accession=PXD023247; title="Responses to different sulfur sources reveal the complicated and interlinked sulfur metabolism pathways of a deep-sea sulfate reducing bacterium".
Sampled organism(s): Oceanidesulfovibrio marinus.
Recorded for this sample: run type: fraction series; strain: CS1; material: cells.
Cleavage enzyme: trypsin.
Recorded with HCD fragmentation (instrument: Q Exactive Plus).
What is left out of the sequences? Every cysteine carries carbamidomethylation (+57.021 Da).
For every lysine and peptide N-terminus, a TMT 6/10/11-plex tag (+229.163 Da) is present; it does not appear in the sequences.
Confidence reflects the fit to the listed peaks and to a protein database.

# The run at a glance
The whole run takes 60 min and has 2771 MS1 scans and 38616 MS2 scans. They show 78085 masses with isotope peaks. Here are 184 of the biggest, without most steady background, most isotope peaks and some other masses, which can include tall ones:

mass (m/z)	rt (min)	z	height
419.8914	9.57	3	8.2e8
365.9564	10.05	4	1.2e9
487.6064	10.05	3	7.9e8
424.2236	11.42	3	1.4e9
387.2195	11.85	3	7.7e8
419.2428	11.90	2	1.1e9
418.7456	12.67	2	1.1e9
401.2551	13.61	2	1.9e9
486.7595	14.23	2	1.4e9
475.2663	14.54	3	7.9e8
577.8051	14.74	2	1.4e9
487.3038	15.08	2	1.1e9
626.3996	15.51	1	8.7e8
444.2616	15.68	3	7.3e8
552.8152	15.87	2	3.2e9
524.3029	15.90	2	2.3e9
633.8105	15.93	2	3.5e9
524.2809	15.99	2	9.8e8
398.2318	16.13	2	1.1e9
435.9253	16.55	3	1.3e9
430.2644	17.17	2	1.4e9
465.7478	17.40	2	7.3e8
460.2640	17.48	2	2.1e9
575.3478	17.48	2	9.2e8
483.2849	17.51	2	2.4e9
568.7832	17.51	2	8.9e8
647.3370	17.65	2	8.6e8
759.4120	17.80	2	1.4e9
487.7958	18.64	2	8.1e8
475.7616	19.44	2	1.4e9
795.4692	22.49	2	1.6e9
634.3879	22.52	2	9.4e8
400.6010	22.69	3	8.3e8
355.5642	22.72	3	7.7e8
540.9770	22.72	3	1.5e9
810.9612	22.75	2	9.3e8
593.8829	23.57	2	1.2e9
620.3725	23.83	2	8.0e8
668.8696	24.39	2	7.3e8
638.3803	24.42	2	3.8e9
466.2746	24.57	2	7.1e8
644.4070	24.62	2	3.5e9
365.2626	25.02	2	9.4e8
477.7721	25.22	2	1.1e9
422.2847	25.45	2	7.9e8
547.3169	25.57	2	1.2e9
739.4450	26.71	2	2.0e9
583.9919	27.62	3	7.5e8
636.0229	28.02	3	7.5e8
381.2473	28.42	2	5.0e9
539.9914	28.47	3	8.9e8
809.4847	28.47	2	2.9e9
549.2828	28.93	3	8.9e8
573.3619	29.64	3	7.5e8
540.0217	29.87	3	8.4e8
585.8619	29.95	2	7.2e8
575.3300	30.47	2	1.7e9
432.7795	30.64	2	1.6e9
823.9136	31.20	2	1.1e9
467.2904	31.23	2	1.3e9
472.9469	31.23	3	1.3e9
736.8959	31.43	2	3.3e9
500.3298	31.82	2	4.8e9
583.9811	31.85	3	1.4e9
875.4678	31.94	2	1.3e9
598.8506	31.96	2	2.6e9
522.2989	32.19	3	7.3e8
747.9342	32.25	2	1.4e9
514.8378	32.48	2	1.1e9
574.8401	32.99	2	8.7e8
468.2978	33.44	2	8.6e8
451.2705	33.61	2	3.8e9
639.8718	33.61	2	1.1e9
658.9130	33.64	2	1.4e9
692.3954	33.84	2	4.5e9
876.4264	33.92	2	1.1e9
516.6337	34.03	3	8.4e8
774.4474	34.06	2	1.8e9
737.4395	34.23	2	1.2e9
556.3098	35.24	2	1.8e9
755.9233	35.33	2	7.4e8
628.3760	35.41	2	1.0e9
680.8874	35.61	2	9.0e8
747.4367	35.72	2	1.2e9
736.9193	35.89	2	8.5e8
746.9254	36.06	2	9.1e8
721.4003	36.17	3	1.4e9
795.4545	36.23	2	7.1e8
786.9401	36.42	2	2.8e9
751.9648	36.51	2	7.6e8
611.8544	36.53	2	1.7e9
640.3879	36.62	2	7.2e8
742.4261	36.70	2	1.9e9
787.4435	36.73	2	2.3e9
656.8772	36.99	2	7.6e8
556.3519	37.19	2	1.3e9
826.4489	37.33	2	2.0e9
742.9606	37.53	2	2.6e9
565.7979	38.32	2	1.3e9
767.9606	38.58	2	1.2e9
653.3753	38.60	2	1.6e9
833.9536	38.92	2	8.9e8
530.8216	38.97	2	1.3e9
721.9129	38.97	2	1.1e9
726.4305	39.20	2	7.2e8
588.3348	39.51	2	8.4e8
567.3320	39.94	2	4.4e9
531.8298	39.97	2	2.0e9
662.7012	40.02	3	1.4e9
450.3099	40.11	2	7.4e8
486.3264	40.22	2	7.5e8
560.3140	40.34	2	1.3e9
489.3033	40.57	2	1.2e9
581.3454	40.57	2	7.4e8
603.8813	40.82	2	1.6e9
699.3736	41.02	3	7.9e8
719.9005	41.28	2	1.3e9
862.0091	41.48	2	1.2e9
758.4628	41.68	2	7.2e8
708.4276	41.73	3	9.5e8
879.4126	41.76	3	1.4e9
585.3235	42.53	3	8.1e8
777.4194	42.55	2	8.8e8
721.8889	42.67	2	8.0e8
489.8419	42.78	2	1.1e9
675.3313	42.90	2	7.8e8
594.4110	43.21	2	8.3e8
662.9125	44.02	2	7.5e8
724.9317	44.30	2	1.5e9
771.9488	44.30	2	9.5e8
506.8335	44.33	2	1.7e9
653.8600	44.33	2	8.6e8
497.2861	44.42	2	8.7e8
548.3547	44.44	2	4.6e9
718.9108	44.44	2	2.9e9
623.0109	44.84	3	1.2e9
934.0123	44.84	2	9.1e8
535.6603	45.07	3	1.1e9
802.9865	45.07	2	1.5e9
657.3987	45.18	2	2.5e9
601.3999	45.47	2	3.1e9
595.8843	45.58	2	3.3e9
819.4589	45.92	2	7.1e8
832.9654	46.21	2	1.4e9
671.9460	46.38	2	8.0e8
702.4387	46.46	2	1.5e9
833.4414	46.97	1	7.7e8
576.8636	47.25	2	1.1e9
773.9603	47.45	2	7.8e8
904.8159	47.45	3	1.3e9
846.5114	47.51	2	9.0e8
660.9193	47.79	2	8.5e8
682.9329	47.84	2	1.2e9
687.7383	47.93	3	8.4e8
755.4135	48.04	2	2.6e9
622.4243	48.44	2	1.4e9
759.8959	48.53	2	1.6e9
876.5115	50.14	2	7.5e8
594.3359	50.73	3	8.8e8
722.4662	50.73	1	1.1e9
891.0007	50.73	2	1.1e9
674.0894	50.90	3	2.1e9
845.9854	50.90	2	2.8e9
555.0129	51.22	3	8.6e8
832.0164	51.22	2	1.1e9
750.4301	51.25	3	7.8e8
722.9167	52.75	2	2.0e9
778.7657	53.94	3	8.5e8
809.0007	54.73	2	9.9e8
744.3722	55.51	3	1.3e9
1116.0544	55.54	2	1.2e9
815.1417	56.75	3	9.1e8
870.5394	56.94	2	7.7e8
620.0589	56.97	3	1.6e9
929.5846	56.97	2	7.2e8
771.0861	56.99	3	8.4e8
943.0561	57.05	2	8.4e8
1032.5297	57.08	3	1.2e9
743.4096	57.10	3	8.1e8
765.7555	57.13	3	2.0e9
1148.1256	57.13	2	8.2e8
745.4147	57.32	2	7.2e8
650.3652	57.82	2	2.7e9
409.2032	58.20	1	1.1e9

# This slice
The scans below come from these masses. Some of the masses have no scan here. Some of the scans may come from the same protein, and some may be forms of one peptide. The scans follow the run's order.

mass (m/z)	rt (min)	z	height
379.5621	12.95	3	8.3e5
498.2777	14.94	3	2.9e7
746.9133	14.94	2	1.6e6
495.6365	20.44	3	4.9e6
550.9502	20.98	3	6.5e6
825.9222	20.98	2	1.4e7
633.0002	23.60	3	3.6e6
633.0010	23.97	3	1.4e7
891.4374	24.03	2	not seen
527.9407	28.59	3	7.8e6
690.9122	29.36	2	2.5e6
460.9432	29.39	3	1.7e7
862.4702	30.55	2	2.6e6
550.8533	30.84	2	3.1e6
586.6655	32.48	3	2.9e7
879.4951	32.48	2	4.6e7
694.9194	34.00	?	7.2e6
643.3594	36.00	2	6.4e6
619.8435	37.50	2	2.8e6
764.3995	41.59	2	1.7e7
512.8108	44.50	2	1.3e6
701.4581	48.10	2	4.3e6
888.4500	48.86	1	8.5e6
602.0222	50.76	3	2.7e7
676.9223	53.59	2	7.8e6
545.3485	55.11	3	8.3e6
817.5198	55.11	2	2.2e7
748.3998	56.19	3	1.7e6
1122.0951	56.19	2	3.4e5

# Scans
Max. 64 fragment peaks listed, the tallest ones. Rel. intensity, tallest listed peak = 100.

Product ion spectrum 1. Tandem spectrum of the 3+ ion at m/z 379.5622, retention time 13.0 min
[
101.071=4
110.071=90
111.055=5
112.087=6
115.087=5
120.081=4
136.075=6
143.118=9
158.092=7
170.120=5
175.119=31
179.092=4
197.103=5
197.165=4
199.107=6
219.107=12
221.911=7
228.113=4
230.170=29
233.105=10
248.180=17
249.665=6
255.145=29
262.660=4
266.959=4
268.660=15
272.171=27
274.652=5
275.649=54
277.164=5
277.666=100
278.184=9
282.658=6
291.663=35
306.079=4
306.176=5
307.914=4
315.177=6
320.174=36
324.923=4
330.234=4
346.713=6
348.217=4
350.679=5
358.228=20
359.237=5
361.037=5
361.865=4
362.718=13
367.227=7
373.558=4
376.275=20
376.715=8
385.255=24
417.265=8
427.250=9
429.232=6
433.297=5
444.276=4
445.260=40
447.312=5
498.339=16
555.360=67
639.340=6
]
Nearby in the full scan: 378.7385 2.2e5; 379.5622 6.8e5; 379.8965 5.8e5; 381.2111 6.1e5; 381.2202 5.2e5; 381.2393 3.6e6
ID: QSHGIIPR [confident]
Marked peaks: 101.07 [immonium Q], 110.07 [immonium H], 112.09 [immonium R-NH3], 158.09 [y1-NH3], 175.12 [y1], 230.17 [whole tag], 255.15 [y2-NH3], 272.17 [y2], 278.18 [y5++], 282.66 [b3-H2O++], 291.66 [b3++], 320.17 [b4++], 330.23 [a1], 346.71 [y6++], 358.23 [b1], 373.56 [p-H2O+++], 376.72 [b5++], 385.26 [y3], 417.27 [a2], 427.25 [b2-H2O], 445.26 [b2], 498.34 [y4], 555.36 [y5], 639.34 [b4]

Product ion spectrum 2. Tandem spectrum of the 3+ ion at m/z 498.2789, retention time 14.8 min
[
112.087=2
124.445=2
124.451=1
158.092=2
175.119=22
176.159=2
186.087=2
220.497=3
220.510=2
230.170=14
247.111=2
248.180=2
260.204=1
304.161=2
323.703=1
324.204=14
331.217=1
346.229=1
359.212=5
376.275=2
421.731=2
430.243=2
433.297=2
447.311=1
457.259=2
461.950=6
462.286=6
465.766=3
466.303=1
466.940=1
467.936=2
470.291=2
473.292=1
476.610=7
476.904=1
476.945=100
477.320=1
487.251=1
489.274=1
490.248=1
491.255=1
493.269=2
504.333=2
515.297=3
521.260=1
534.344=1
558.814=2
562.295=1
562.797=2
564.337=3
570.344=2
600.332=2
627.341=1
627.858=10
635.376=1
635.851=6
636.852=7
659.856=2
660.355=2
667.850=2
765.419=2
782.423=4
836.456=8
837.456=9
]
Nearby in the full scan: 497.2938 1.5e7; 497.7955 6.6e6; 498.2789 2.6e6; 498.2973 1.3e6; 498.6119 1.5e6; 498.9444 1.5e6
ID: M(ox)SGLPDKDR [confident]
Marked peaks: 112.09 [immonium R-NH3], 158.09 [y1-NH3], 175.12 [y1], 230.17 [whole tag], 324.20 [y3++], 421.73 [y5-NH3++], 430.24 [y5++], 457.26 [b3-CH4SO], 476.95 [p-CH4SO+++], 493.27 [a3], 515.30 [y7++], 521.26 [b3], 558.81 [y8++], 570.34 [b4-CH4SO], 659.86 [b8++], 660.36 [b8++ isotope], 782.42 [b6-CH4SO]

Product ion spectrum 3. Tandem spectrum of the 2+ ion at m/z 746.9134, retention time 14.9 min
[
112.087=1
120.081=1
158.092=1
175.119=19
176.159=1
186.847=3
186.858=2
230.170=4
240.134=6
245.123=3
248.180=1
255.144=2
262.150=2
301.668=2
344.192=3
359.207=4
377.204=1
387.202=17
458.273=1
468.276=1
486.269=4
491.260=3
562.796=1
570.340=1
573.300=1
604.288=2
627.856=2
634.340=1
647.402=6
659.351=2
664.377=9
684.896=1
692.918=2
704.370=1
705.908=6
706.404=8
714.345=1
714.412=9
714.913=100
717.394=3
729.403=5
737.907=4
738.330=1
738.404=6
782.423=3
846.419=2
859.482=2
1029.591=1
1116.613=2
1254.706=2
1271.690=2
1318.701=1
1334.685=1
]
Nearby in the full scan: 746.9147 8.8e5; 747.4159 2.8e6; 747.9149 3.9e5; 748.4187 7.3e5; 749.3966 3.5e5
ID: M(ox)SGLPDKDR [confident]
Marked peaks: 112.09 [immonium R-NH3], 158.09 [y1-NH3], 175.12 [y1], 230.17 [whole tag], 377.20 [b1], 570.34 [b4-CH4SO], 634.34 [b4], 647.40 [y3], 714.91 [p-CH4SO++], 737.91 [p-H2O++], 738.40 [p-NH3++], 782.42 [b6-CH4SO], 846.42 [b6], 859.48 [y5], 1029.59 [y7], 1116.61 [y8], 1254.71 [b8-CH4SO], 1318.70 [b8]

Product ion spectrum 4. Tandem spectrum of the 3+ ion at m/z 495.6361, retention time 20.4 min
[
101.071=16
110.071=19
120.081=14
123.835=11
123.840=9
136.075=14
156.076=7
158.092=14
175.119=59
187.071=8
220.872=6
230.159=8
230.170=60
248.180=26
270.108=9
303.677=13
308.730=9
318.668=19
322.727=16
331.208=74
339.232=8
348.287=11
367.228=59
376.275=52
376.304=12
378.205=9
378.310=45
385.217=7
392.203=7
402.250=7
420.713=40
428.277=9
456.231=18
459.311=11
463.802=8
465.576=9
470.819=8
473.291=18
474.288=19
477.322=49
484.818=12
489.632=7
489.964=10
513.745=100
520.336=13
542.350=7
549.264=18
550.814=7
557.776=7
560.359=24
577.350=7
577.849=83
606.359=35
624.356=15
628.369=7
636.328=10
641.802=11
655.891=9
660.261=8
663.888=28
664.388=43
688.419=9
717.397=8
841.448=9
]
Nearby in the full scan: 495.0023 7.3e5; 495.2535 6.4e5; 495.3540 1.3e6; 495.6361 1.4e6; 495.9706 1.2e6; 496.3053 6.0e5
ID: GKPNLADGVR [leaning]
Marked peaks: 158.09 [y1-NH3], 175.12 [y1], 230.17 [whole tag], 322.73 [b2++], 331.21 [y3], 428.28 [b4++], 484.82 [b5++], 489.63 [p-H2O+++], 489.96 [p-NH3+++], 520.34 [b6++], 577.85 [b7++], 606.36 [b8++], 655.89 [b9++], 841.45 [y8]

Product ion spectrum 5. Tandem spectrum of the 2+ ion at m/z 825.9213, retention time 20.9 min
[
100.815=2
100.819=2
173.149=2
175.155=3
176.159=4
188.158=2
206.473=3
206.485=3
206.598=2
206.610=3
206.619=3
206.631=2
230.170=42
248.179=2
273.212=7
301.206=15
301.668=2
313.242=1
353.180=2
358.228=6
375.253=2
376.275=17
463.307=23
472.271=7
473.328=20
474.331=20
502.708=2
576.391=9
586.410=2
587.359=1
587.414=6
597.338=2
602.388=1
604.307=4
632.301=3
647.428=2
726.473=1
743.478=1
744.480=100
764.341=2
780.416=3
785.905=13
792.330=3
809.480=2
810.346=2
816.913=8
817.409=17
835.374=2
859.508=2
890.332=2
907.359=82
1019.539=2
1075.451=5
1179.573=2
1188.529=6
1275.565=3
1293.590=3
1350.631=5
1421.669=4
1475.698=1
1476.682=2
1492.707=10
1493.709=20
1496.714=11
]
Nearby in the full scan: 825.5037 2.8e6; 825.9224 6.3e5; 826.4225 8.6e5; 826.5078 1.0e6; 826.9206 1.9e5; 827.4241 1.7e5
ID: AGNCCDPALSK [confident]
Marked peaks: 230.17 [whole tag], 273.21 [a1], 301.21 [b1], 358.23 [b2], 376.28 [y1], 463.31 [y2], 472.27 [b3], 576.39 [y3], 604.31 [a4], 632.30 [b4], 647.43 [y4], 726.47 [y5-H2O], 744.48 [y5], 764.34 [a5], 792.33 [b5], 816.91 [p-H2O++], 817.41 [p-NH3++], 859.51 [y6], 890.33 [b6-NH3], 907.36 [b6], 1019.54 [y7], 1075.45 [b8], 1179.57 [y8], 1188.53 [b9], 1275.57 [b10], 1350.63 [y10]

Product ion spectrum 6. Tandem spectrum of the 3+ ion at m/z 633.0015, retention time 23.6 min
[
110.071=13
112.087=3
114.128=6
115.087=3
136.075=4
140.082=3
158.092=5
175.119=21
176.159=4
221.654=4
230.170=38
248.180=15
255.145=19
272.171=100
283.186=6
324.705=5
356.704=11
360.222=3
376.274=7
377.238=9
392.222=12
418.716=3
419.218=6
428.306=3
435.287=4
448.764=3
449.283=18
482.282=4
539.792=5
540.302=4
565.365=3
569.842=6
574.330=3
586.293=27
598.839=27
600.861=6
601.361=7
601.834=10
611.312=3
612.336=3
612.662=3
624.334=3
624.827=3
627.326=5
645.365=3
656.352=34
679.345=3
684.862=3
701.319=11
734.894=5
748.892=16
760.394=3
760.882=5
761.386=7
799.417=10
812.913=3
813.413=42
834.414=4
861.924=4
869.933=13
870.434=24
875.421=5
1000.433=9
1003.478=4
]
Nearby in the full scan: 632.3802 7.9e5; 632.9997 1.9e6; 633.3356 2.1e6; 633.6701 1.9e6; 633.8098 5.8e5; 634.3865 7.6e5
ID: FYKPSDN(deam)GQEPR [confident]
Marked peaks: 112.09 [immonium R-NH3], 136.08 [immonium Y], 158.09 [y1-NH3], 175.12 [y1], 230.17 [whole tag], 255.15 [y2-NH3], 272.17 [y2], 377.24 [b1], 449.28 [b3++], 540.30 [b2], 586.29 [y5], 598.84 [b6++], 627.33 [p-NH3+++], 656.35 [b7++], 679.35 [y10++], 684.86 [b8++], 701.32 [y6], 748.89 [b9++], 760.88 [y11++], 761.39 [y11++ isotope], 813.41 [b10++], 1000.43 [y9]

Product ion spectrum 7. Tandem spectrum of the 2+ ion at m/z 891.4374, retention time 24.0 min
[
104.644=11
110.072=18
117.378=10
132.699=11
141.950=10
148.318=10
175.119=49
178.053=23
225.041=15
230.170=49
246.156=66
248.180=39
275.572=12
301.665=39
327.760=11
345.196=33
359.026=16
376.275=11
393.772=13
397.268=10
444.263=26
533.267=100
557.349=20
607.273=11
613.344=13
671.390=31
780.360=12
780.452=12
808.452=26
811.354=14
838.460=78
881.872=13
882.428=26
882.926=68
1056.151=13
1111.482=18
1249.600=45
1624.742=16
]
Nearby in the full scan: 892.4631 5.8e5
ID: DVLNHYYDTGEAR [confident]
Marked peaks: 110.07 [immonium H], 175.12 [y1], 230.17 [whole tag], 246.16 [y2], 345.20 [b1], 444.26 [b2], 533.27 [y5], 557.35 [b3], 671.39 [b4], 780.45 [a5], 808.45 [b5], 811.35 [y7], 882.43 [p-H2O++], 882.93 [p-NH3++], 1111.48 [y9], 1249.60 [b8]

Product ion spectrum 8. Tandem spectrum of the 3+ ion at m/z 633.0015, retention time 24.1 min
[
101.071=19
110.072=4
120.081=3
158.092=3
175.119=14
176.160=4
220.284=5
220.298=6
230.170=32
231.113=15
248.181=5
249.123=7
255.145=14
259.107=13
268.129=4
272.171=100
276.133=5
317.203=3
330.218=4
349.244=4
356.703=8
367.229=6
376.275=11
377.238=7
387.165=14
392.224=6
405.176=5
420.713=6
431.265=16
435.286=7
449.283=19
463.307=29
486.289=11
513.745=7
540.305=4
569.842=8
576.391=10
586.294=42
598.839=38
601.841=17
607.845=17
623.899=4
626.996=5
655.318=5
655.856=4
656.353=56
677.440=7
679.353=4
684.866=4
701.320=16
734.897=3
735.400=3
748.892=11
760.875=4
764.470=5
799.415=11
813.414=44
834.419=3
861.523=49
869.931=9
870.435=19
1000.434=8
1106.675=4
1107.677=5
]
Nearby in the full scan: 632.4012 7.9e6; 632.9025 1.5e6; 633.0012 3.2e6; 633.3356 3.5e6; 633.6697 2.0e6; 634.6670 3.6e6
The same precursor as scan 6. Shared peaks include that scan's b10++, y1, y2, y5, y6, y9, y10++ and y11++.
ID: FYKPSDN(deam)GQEPR [confident]
Marked peaks: 101.07 [immonium Q], 120.08 [immonium F], 158.09 [y1-NH3], 175.12 [y1], 230.17 [whole tag], 255.15 [y2-NH3], 272.17 [y2], 349.24 [a1], 377.24 [b1], 449.28 [b3++], 540.31 [b2], 586.29 [y5], 598.84 [b6++], 627.00 [p-H2O+++], 656.35 [b7++], 679.35 [y10++], 684.87 [b8++], 701.32 [y6], 748.89 [b9++], 760.88 [y11++], 813.41 [b10++], 1000.43 [y9]

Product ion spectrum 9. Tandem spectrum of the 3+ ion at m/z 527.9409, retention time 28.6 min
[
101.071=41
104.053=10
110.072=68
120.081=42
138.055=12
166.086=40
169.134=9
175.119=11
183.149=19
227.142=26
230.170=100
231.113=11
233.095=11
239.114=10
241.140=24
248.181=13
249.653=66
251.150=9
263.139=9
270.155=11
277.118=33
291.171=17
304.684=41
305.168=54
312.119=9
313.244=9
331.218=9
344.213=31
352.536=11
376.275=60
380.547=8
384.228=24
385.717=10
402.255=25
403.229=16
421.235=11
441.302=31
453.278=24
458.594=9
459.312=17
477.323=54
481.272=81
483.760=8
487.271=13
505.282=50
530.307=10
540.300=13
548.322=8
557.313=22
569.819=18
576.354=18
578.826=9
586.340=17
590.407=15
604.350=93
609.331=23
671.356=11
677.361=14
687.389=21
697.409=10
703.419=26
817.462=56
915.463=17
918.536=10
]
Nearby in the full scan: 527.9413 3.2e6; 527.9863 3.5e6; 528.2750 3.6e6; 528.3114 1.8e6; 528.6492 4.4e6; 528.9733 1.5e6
ID: NHQPVLHTMEF [confident]
Marked peaks: 101.07 [immonium Q], 104.05 [immonium M], 110.07 [immonium H], 120.08 [immonium F], 166.09 [y1], 230.17 [whole tag], 241.14 [b2++], 277.12 [y2-H2O], 305.17 [b3++], 344.21 [b1], 403.23 [b5++], 453.28 [a2], 481.27 [b2], 548.32 [int. PVLHT], 569.82 [b8-H2O++], 578.83 [b8++], 609.33 [b3], 918.54 [b6]

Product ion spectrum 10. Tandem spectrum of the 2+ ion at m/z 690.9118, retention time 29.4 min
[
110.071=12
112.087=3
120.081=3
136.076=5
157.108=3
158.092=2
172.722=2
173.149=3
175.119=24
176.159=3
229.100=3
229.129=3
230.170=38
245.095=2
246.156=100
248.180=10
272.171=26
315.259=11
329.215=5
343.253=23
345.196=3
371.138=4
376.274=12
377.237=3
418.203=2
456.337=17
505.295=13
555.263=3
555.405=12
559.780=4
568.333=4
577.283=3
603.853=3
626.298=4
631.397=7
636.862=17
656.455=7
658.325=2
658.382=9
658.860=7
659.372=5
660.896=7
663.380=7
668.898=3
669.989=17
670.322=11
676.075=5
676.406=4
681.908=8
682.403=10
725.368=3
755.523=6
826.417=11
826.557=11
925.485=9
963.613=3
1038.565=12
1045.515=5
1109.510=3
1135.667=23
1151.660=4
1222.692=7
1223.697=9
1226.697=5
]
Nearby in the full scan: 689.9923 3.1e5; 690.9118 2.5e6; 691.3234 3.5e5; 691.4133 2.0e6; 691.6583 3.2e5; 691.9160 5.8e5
ID: LLVTVAHGDAR [confident]
Marked peaks: 110.07 [immonium H], 112.09 [immonium R-NH3], 157.11 [y1-H2O], 158.09 [y1-NH3], 175.12 [y1], 229.13 [y2-NH3], 230.17 [whole tag], 246.16 [y2], 315.26 [a1], 343.25 [b1], 418.20 [y4], 456.34 [b2], 555.26 [y5], 555.41 [b3], 568.33 [b9++], 603.85 [b10++], 626.30 [y6], 656.46 [b4], 681.91 [p-H2O++], 682.40 [p-NH3++], 725.37 [y7], 755.52 [b5], 826.42 [y8], 826.56 [b6], 925.49 [y9], 963.61 [b7], 1038.57 [y10], 1135.67 [b9]

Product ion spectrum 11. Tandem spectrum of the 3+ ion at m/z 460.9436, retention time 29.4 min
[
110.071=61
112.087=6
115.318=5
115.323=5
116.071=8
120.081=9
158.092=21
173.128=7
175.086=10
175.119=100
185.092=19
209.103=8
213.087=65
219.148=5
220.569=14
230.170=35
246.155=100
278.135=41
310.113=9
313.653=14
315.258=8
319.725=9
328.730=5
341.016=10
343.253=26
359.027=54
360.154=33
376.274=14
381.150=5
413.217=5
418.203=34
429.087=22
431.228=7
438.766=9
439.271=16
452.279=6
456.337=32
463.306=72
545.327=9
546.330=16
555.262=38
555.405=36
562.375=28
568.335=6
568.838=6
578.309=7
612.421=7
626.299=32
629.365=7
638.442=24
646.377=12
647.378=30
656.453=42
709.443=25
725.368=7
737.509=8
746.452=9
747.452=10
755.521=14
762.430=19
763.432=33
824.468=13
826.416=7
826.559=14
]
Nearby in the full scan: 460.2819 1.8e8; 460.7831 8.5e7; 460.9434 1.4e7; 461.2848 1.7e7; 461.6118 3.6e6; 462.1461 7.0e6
The same neutral mass as scan 10, at another charge and at about the same time. Shared peaks include scan 10's b9++, y1, y2, y4, y5, y6, y7 and y8.
ID: LLVTVAHGDAR [confident]
Marked peaks: 110.07 [immonium H], 112.09 [immonium R-NH3], 158.09 [y1-NH3], 175.12 [y1], 209.10 [int. AH], 230.17 [whole tag], 246.16 [y2], 278.14 [y5++], 310.11 [int. HGD], 313.65 [y6++], 315.26 [a1], 343.25 [b1], 381.15 [int. AHGD], 418.20 [y4], 456.34 [b2], 555.26 [y5], 555.41 [b3], 568.34 [b9++], 568.84 [b9++ isotope], 626.30 [y6], 638.44 [b4-H2O], 656.45 [b4], 725.37 [y7], 737.51 [b5-H2O], 755.52 [b5], 826.42 [y8], 826.56 [b6]

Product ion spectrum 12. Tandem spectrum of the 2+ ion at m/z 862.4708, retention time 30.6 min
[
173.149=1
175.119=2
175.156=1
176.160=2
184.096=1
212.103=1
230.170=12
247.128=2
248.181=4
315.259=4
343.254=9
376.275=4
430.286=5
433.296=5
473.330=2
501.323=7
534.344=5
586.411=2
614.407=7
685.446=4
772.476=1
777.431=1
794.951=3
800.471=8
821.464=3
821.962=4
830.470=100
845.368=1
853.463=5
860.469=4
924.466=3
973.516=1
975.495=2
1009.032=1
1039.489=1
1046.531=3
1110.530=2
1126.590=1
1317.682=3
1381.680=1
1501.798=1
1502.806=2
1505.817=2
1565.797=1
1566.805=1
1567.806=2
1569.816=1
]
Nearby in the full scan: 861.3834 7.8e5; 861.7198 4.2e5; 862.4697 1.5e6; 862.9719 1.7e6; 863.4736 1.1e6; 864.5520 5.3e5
ID: LSAIADM(ox)NETGK [confident]
Marked peaks: 230.17 [whole tag], 315.26 [a1], 343.25 [b1], 376.28 [y1], 430.29 [b2], 433.30 [y2], 473.33 [a3], 501.32 [b3], 534.34 [y3], 586.41 [a4], 614.41 [b4], 685.45 [b5], 772.48 [a6], 777.43 [y5], 800.47 [b6], 830.47 [p-CH4SO++], 853.46 [p-H2O++], 860.47 [y6-CH4SO], 924.47 [y6], 975.50 [y7-CH4SO], 1039.49 [y7], 1046.53 [y8-CH4SO], 1110.53 [y8], 1126.59 [b9-CH4SO], 1317.68 [y11-CH4SO], 1381.68 [y11]

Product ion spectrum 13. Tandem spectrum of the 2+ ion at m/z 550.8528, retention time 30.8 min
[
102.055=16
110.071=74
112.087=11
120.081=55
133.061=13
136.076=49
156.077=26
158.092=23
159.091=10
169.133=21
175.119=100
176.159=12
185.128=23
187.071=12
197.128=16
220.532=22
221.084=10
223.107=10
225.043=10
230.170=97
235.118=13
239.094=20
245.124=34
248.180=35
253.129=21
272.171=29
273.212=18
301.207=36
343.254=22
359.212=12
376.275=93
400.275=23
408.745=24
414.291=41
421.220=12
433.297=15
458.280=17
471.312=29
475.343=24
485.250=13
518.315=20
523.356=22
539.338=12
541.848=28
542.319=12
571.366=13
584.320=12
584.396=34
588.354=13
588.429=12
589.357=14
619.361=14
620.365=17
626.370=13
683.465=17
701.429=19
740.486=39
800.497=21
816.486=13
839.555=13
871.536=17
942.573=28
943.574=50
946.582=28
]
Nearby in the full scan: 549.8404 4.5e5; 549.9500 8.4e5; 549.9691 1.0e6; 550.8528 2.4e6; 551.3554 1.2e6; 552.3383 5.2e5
ID: AVALVGVSR [confident]
Marked peaks: 112.09 [immonium R-NH3], 158.09 [y1-NH3], 175.12 [y1], 230.17 [whole tag], 245.12 [y2-NH3], 273.21 [a1], 301.21 [b1], 400.28 [b2], 471.31 [b3], 541.85 [p-H2O++], 584.40 [b4], 683.47 [b5], 701.43 [y7], 740.49 [b6], 800.50 [y8], 839.56 [b7]

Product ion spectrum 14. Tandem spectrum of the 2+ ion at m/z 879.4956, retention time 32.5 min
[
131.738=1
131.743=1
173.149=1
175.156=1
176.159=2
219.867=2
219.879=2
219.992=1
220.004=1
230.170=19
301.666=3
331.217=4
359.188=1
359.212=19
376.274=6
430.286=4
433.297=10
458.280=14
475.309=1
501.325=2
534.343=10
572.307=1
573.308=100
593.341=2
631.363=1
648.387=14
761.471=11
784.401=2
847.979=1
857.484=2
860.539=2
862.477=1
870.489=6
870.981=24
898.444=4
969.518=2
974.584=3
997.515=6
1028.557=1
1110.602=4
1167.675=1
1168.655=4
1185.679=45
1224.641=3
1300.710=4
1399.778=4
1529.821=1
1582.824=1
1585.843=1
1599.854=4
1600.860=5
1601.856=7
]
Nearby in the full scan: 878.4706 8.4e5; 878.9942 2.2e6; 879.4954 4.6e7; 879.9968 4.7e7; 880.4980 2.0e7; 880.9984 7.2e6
ID: EVDPNNVLNTGK [confident]
Marked peaks: 230.17 [whole tag], 331.22 [a1], 359.21 [b1], 376.27 [y1], 430.29 [a2], 433.30 [y2], 458.28 [b2], 534.34 [y3], 573.31 [b3], 593.34 [y9++], 631.36 [y4-NH3], 648.39 [y4], 761.47 [y5], 784.40 [b5], 860.54 [y6], 870.49 [p-H2O++], 870.98 [p-NH3++], 898.44 [b6], 969.52 [a7], 974.58 [y7], 997.52 [b7], 1110.60 [b8], 1167.68 [y9-H2O], 1168.66 [y9-NH3], 1185.68 [y9], 1224.64 [b9], 1300.71 [y10], 1399.78 [y11]

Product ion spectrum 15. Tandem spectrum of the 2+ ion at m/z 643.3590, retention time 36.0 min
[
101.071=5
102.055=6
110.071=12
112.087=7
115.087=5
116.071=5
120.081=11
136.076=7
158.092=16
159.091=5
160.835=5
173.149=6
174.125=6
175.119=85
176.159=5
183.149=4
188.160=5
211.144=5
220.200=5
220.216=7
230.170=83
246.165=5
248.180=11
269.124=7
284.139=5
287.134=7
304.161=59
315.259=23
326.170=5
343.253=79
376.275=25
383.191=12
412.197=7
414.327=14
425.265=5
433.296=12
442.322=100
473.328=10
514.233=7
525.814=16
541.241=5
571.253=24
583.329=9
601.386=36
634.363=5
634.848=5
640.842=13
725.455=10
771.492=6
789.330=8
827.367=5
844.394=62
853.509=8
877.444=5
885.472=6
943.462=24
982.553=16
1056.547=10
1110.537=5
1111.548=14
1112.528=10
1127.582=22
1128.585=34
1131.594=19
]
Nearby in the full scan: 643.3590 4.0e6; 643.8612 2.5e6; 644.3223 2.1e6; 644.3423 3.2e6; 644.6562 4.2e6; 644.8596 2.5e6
ID: LVPWQEER [confident]
Marked peaks: 101.07 [immonium Q], 102.06 [immonium E], 112.09 [immonium R-NH3], 158.09 [y1-NH3], 159.09 [immonium W], 175.12 [y1], 230.17 [whole tag], 284.14 [int. PW], 287.13 [y2-NH3], 304.16 [y2], 315.26 [a1], 343.25 [b1], 412.20 [int. PWQ], 414.33 [a2], 442.32 [b2], 541.24 [int. PWQE], 634.85 [p-NH3++], 725.46 [b4], 827.37 [y6-NH3], 844.39 [y6], 853.51 [b5], 943.46 [y7], 982.55 [b6]

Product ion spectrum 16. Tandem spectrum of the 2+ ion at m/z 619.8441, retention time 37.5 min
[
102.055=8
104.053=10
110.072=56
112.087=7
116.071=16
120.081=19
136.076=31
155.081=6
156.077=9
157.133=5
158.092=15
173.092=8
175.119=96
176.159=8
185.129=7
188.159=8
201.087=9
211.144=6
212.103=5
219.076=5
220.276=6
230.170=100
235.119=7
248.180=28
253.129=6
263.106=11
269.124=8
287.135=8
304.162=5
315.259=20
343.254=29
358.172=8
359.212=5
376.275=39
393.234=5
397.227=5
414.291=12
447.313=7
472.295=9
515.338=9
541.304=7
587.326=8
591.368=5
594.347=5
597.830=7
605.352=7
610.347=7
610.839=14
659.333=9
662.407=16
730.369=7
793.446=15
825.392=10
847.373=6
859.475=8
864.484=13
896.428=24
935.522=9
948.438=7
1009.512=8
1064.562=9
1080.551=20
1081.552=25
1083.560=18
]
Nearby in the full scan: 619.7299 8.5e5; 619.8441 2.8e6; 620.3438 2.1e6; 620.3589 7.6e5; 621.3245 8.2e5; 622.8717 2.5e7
ID: IATFMAAER [confident]
Marked peaks: 102.06 [immonium E], 104.05 [immonium M], 112.09 [immonium R-NH3], 120.08 [immonium F], 158.09 [y1-NH3], 175.12 [y1], 230.17 [whole tag], 287.14 [y2-NH3], 304.16 [y2], 315.26 [a1], 343.25 [b1], 358.17 [y3-NH3], 414.29 [b2], 515.34 [b3], 610.84 [p-H2O++], 662.41 [b4], 793.45 [b5], 825.39 [y7], 864.48 [b6], 896.43 [y8], 935.52 [b7], 1064.56 [b8]

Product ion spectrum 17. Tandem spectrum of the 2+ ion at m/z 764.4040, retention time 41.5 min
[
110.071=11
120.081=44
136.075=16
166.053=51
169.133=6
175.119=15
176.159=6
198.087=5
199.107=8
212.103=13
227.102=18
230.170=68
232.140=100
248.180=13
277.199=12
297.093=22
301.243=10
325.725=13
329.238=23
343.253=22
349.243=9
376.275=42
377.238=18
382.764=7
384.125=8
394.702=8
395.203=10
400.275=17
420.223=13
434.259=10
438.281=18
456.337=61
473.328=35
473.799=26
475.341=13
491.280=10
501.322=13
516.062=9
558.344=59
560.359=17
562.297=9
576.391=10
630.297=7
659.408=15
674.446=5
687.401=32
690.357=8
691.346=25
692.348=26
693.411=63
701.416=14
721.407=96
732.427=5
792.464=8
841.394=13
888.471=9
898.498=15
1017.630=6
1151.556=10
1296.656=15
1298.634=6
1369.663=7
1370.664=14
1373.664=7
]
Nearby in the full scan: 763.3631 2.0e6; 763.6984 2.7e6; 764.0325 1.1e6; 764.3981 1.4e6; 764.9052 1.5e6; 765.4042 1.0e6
ID: FGGPVPNPWDGR [fairly confident]
Marked peaks: 120.08 [immonium F], 175.12 [y1], 212.10 [int. GGP], 230.17 [whole tag], 232.14 [y2], 349.24 [a1], 377.24 [b1], 434.26 [b2], 491.28 [b3], 630.30 [y5], 659.41 [a5], 687.40 [b5], 841.39 [y7], 898.50 [b7], 1151.56 [y11], 1296.66 [b10]

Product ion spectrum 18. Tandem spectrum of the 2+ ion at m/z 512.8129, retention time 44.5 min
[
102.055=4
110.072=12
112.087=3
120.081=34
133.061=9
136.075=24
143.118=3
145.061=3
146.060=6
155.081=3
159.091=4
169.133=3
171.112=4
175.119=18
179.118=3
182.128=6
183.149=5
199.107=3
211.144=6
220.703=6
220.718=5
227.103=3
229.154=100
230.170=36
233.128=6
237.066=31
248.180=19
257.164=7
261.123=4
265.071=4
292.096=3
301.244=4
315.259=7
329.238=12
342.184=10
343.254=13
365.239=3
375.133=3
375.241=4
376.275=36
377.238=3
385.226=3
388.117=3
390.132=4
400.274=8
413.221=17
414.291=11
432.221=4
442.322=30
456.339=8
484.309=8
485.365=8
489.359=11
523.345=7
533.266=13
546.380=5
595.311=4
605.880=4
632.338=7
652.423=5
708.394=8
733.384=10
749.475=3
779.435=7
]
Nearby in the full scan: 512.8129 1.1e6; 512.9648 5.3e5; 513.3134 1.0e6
ID: unidentified

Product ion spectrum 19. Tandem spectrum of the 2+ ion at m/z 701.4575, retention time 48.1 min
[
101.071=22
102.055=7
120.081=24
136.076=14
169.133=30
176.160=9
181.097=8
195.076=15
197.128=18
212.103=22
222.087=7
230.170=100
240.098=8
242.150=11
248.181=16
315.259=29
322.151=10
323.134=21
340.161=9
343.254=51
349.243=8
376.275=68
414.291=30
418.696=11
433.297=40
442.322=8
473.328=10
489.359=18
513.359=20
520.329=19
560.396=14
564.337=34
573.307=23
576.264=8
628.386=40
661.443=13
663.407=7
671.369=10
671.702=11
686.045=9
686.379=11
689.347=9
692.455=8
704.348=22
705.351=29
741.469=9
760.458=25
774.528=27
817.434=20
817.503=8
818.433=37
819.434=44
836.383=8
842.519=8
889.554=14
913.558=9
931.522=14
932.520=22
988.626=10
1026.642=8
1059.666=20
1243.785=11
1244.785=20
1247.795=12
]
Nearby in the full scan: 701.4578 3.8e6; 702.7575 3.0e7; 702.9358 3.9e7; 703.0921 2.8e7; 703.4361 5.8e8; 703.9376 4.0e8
ID: IAVDLTAIK [confident]
Marked peaks: 230.17 [whole tag], 315.26 [a1], 343.25 [b1], 376.28 [y1], 414.29 [b2], 489.36 [y2], 513.36 [b3], 560.40 [y3], 628.39 [b4], 661.44 [y4], 692.46 [p-H2O++], 741.47 [b5], 774.53 [y5], 842.52 [b6], 889.55 [y6], 913.56 [b7], 988.63 [y7], 1026.64 [b8], 1059.67 [y8]

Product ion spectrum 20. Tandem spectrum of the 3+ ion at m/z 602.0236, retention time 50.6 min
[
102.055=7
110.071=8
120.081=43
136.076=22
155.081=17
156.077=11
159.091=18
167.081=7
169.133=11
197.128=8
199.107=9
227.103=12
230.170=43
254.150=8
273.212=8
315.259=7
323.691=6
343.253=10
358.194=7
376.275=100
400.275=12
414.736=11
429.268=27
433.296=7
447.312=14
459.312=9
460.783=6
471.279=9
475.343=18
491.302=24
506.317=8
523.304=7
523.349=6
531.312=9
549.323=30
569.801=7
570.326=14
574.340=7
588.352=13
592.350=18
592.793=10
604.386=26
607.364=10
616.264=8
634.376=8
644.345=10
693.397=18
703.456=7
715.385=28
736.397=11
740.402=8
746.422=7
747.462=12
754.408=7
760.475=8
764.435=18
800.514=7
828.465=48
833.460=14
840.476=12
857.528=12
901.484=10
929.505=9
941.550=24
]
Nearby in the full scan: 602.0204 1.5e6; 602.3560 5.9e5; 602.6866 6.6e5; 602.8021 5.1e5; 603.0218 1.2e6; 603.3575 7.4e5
ID: GLEN(deam)ALLVATTDK [fairly confident]
Marked peaks: 102.06 [immonium E], 230.17 [whole tag], 376.28 [y1], 400.28 [b2], 491.30 [y2], 574.34 [y3-H2O], 592.35 [y3], 644.35 [b4], 693.40 [y4], 715.39 [b5], 746.42 [y5-H2O], 764.44 [y5], 828.47 [b6], 941.55 [b7]

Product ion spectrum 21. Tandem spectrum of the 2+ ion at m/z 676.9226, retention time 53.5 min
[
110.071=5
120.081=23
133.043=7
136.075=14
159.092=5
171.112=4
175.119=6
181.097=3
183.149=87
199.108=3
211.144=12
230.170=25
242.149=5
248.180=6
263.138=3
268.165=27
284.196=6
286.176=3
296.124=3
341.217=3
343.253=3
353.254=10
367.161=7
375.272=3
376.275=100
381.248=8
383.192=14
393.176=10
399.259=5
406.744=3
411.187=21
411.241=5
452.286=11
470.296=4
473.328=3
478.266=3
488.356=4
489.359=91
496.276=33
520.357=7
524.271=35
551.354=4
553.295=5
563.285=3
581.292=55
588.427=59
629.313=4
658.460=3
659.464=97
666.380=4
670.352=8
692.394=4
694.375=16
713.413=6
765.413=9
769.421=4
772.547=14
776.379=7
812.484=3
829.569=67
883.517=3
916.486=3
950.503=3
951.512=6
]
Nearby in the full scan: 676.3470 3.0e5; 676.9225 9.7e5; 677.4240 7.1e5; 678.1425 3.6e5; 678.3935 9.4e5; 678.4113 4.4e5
ID: FM(ox)LQVIK [doubtful]
Marked peaks: 120.08 [immonium F], 230.17 [whole tag], 242.15 [int. LQ], 341.22 [int. LQV], 376.28 [y1], 489.36 [y2], 496.28 [a2], 524.27 [b2], 588.43 [y3], 765.41 [b4], 829.57 [y5]

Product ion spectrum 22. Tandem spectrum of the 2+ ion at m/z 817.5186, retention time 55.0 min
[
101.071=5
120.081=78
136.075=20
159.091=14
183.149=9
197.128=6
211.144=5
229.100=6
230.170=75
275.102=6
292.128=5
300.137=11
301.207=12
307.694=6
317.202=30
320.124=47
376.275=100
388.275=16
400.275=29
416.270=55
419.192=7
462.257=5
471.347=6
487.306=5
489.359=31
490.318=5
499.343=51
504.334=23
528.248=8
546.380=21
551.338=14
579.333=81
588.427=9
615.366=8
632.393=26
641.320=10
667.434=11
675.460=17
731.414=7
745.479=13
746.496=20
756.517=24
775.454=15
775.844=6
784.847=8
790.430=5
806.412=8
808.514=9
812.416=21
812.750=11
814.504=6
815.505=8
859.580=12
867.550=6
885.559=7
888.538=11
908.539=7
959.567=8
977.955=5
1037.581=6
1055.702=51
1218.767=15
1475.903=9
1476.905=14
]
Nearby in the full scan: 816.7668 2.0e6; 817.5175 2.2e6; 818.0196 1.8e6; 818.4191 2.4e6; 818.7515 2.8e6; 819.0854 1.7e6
ID: SVYPVLASVLK [confident]
Marked peaks: 136.08 [immonium Y], 197.13 [int. PV], 230.17 [whole tag], 317.20 [b1], 376.28 [y1], 388.28 [a2], 416.27 [b2], 471.35 [y2-H2O], 489.36 [y2], 551.34 [a3], 579.33 [b3], 588.43 [y3], 675.46 [y4], 746.50 [y5], 775.45 [b5], 808.51 [p-H2O++], 859.58 [y6], 888.54 [b6], 959.57 [b7], 1055.70 [y8], 1218.77 [y9]

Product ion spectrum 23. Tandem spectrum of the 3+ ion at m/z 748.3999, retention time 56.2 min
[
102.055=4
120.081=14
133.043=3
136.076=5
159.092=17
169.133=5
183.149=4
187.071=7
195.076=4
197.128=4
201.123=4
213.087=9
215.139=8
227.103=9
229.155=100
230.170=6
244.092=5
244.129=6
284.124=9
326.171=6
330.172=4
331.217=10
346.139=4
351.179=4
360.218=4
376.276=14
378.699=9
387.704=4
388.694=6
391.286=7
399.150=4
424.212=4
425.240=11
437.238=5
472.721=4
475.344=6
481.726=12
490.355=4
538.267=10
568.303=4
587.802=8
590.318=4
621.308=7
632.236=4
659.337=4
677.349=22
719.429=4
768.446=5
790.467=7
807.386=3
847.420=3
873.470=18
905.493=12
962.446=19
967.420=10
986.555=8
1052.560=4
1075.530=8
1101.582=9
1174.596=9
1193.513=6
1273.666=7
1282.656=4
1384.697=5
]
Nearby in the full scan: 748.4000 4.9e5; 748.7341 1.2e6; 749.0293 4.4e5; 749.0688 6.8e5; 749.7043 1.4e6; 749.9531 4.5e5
ID: TPGSM(ox)GADIVVGEGQSLGLPL [fairly confident]
Marked peaks: 102.06 [immonium E], 229.16 [y2], 230.17 [whole tag], 244.09 [int. GAD], 331.22 [b1], 847.42 [b7], 962.45 [b8], 1052.56 [y11-NH3], 1075.53 [b9], 1174.60 [b10], 1273.67 [b11]

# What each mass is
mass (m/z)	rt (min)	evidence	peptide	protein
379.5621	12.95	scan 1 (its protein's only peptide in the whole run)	QSHGIIPR	Efflux RND transporter permease subunit (A0ABX6NFZ6) (rests on one peptide)
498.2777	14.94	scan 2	M(ox)SGLPDKDR	FAD-binding oxidoreductase (A0ABX6NJS6)
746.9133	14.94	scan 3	M(ox)SGLPDKDR	FAD-binding oxidoreductase (A0ABX6NJS6)
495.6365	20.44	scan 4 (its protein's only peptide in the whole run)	GKPNLADGVR (uncertain)	DUF2339 domain-containing protein (A0ABX6NHT6), if the peptide is right (rests on one peptide)
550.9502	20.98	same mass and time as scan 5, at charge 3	AGNCCDPALSK	Dienelactone hydrolase domain-containing protein (A0ABX6NKX3)
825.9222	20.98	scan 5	AGNCCDPALSK	Dienelactone hydrolase domain-containing protein (A0ABX6NKX3)
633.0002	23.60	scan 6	FYKPSDN(deam)GQEPR	Replication-associated recombination protein A (A0ABX6NNF1)
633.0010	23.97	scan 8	FYKPSDN(deam)GQEPR	Replication-associated recombination protein A (A0ABX6NNF1)
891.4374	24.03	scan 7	DVLNHYYDTGEAR	Dienelactone hydrolase domain-containing protein (A0ABX6NKX3)
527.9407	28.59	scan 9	NHQPVLHTMEF	FAD-binding oxidoreductase (A0ABX6NJS6)
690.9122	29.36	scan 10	LLVTVAHGDAR	Replication-associated recombination protein A (A0ABX6NNF1)
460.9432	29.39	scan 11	LLVTVAHGDAR	Replication-associated recombination protein A (A0ABX6NNF1)
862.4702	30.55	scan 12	LSAIADM(ox)NETGK	gcvPA
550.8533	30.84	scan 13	AVALVGVSR	histidine kinase (A0A6P1ZMP8)
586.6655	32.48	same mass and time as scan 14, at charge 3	EVDPNNVLNTGK	FAD-binding oxidoreductase (A0ABX6NJS6)
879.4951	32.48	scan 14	EVDPNNVLNTGK	FAD-binding oxidoreductase (A0ABX6NJS6)
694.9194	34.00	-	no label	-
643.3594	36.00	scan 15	LVPWQEER	histidine kinase (A0A6P1ZMP8)
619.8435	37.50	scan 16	IATFMAAER	Replication-associated recombination protein A (A0ABX6NNF1)
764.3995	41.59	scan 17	FGGPVPNPWDGR	Dienelactone hydrolase domain-containing protein (A0ABX6NKX3)
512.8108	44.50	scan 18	no label	-
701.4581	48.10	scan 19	IAVDLTAIK	histidine kinase (A0A6P1ZMP8)
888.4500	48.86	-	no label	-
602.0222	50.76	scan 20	GLEN(deam)ALLVATTDK	gcvPA
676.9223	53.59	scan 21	FM(ox)LQVIK (only a guess)	histidine kinase (A0A6P1ZMP8), if the peptide is right
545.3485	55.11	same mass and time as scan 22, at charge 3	SVYPVLASVLK	gcvPA
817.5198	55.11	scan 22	SVYPVLASVLK	gcvPA
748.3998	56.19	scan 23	TPGSM(ox)GADIVVGEGQSLGLPL	gcvPA
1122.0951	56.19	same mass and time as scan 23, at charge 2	TPGSM(ox)GADIVVGEGQSLGLPL	gcvPA

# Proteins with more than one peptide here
- Scans 2, 3, 9 and 14: 3 peptides of FAD-binding oxidoreductase (E8L03_19270, A0ABX6NJS6). These scans cover residues 674-685, 709-717 and 1161-1171 of its 1214 residues.
- Scans 5, 7 and 17: 3 peptides of Dienelactone hydrolase domain-containing protein (E8L03_17895, A0ABX6NKX3). These scans cover residues 210-220, 230-242 and 306-317 of its 406 residues.
- Scans 6, 8, 10, 11 and 16: 3 peptides of Replication-associated recombination protein A (E8L03_03940, A0ABX6NNF1). These scans cover residues 33-41, 175-185 and 383-394 of its 406 residues.
- Scans 12, 20, 22 and 23: 4 peptides of Probable glycine dehydrogenase (decarboxylating) subunit 1 (gcvPA, A0A6P1ZF21). These scans cover residues 54-65, 235-266 and 414-426 of its 443 residues.
- Scans 13, 15 and 19: 3 peptides of histidine kinase (DQK91_01155, A0A6P1ZMP8). These scans cover residues 331-338, 504-512 and 1055-1063 of its 1874 residues. Scan 21 may belong here too.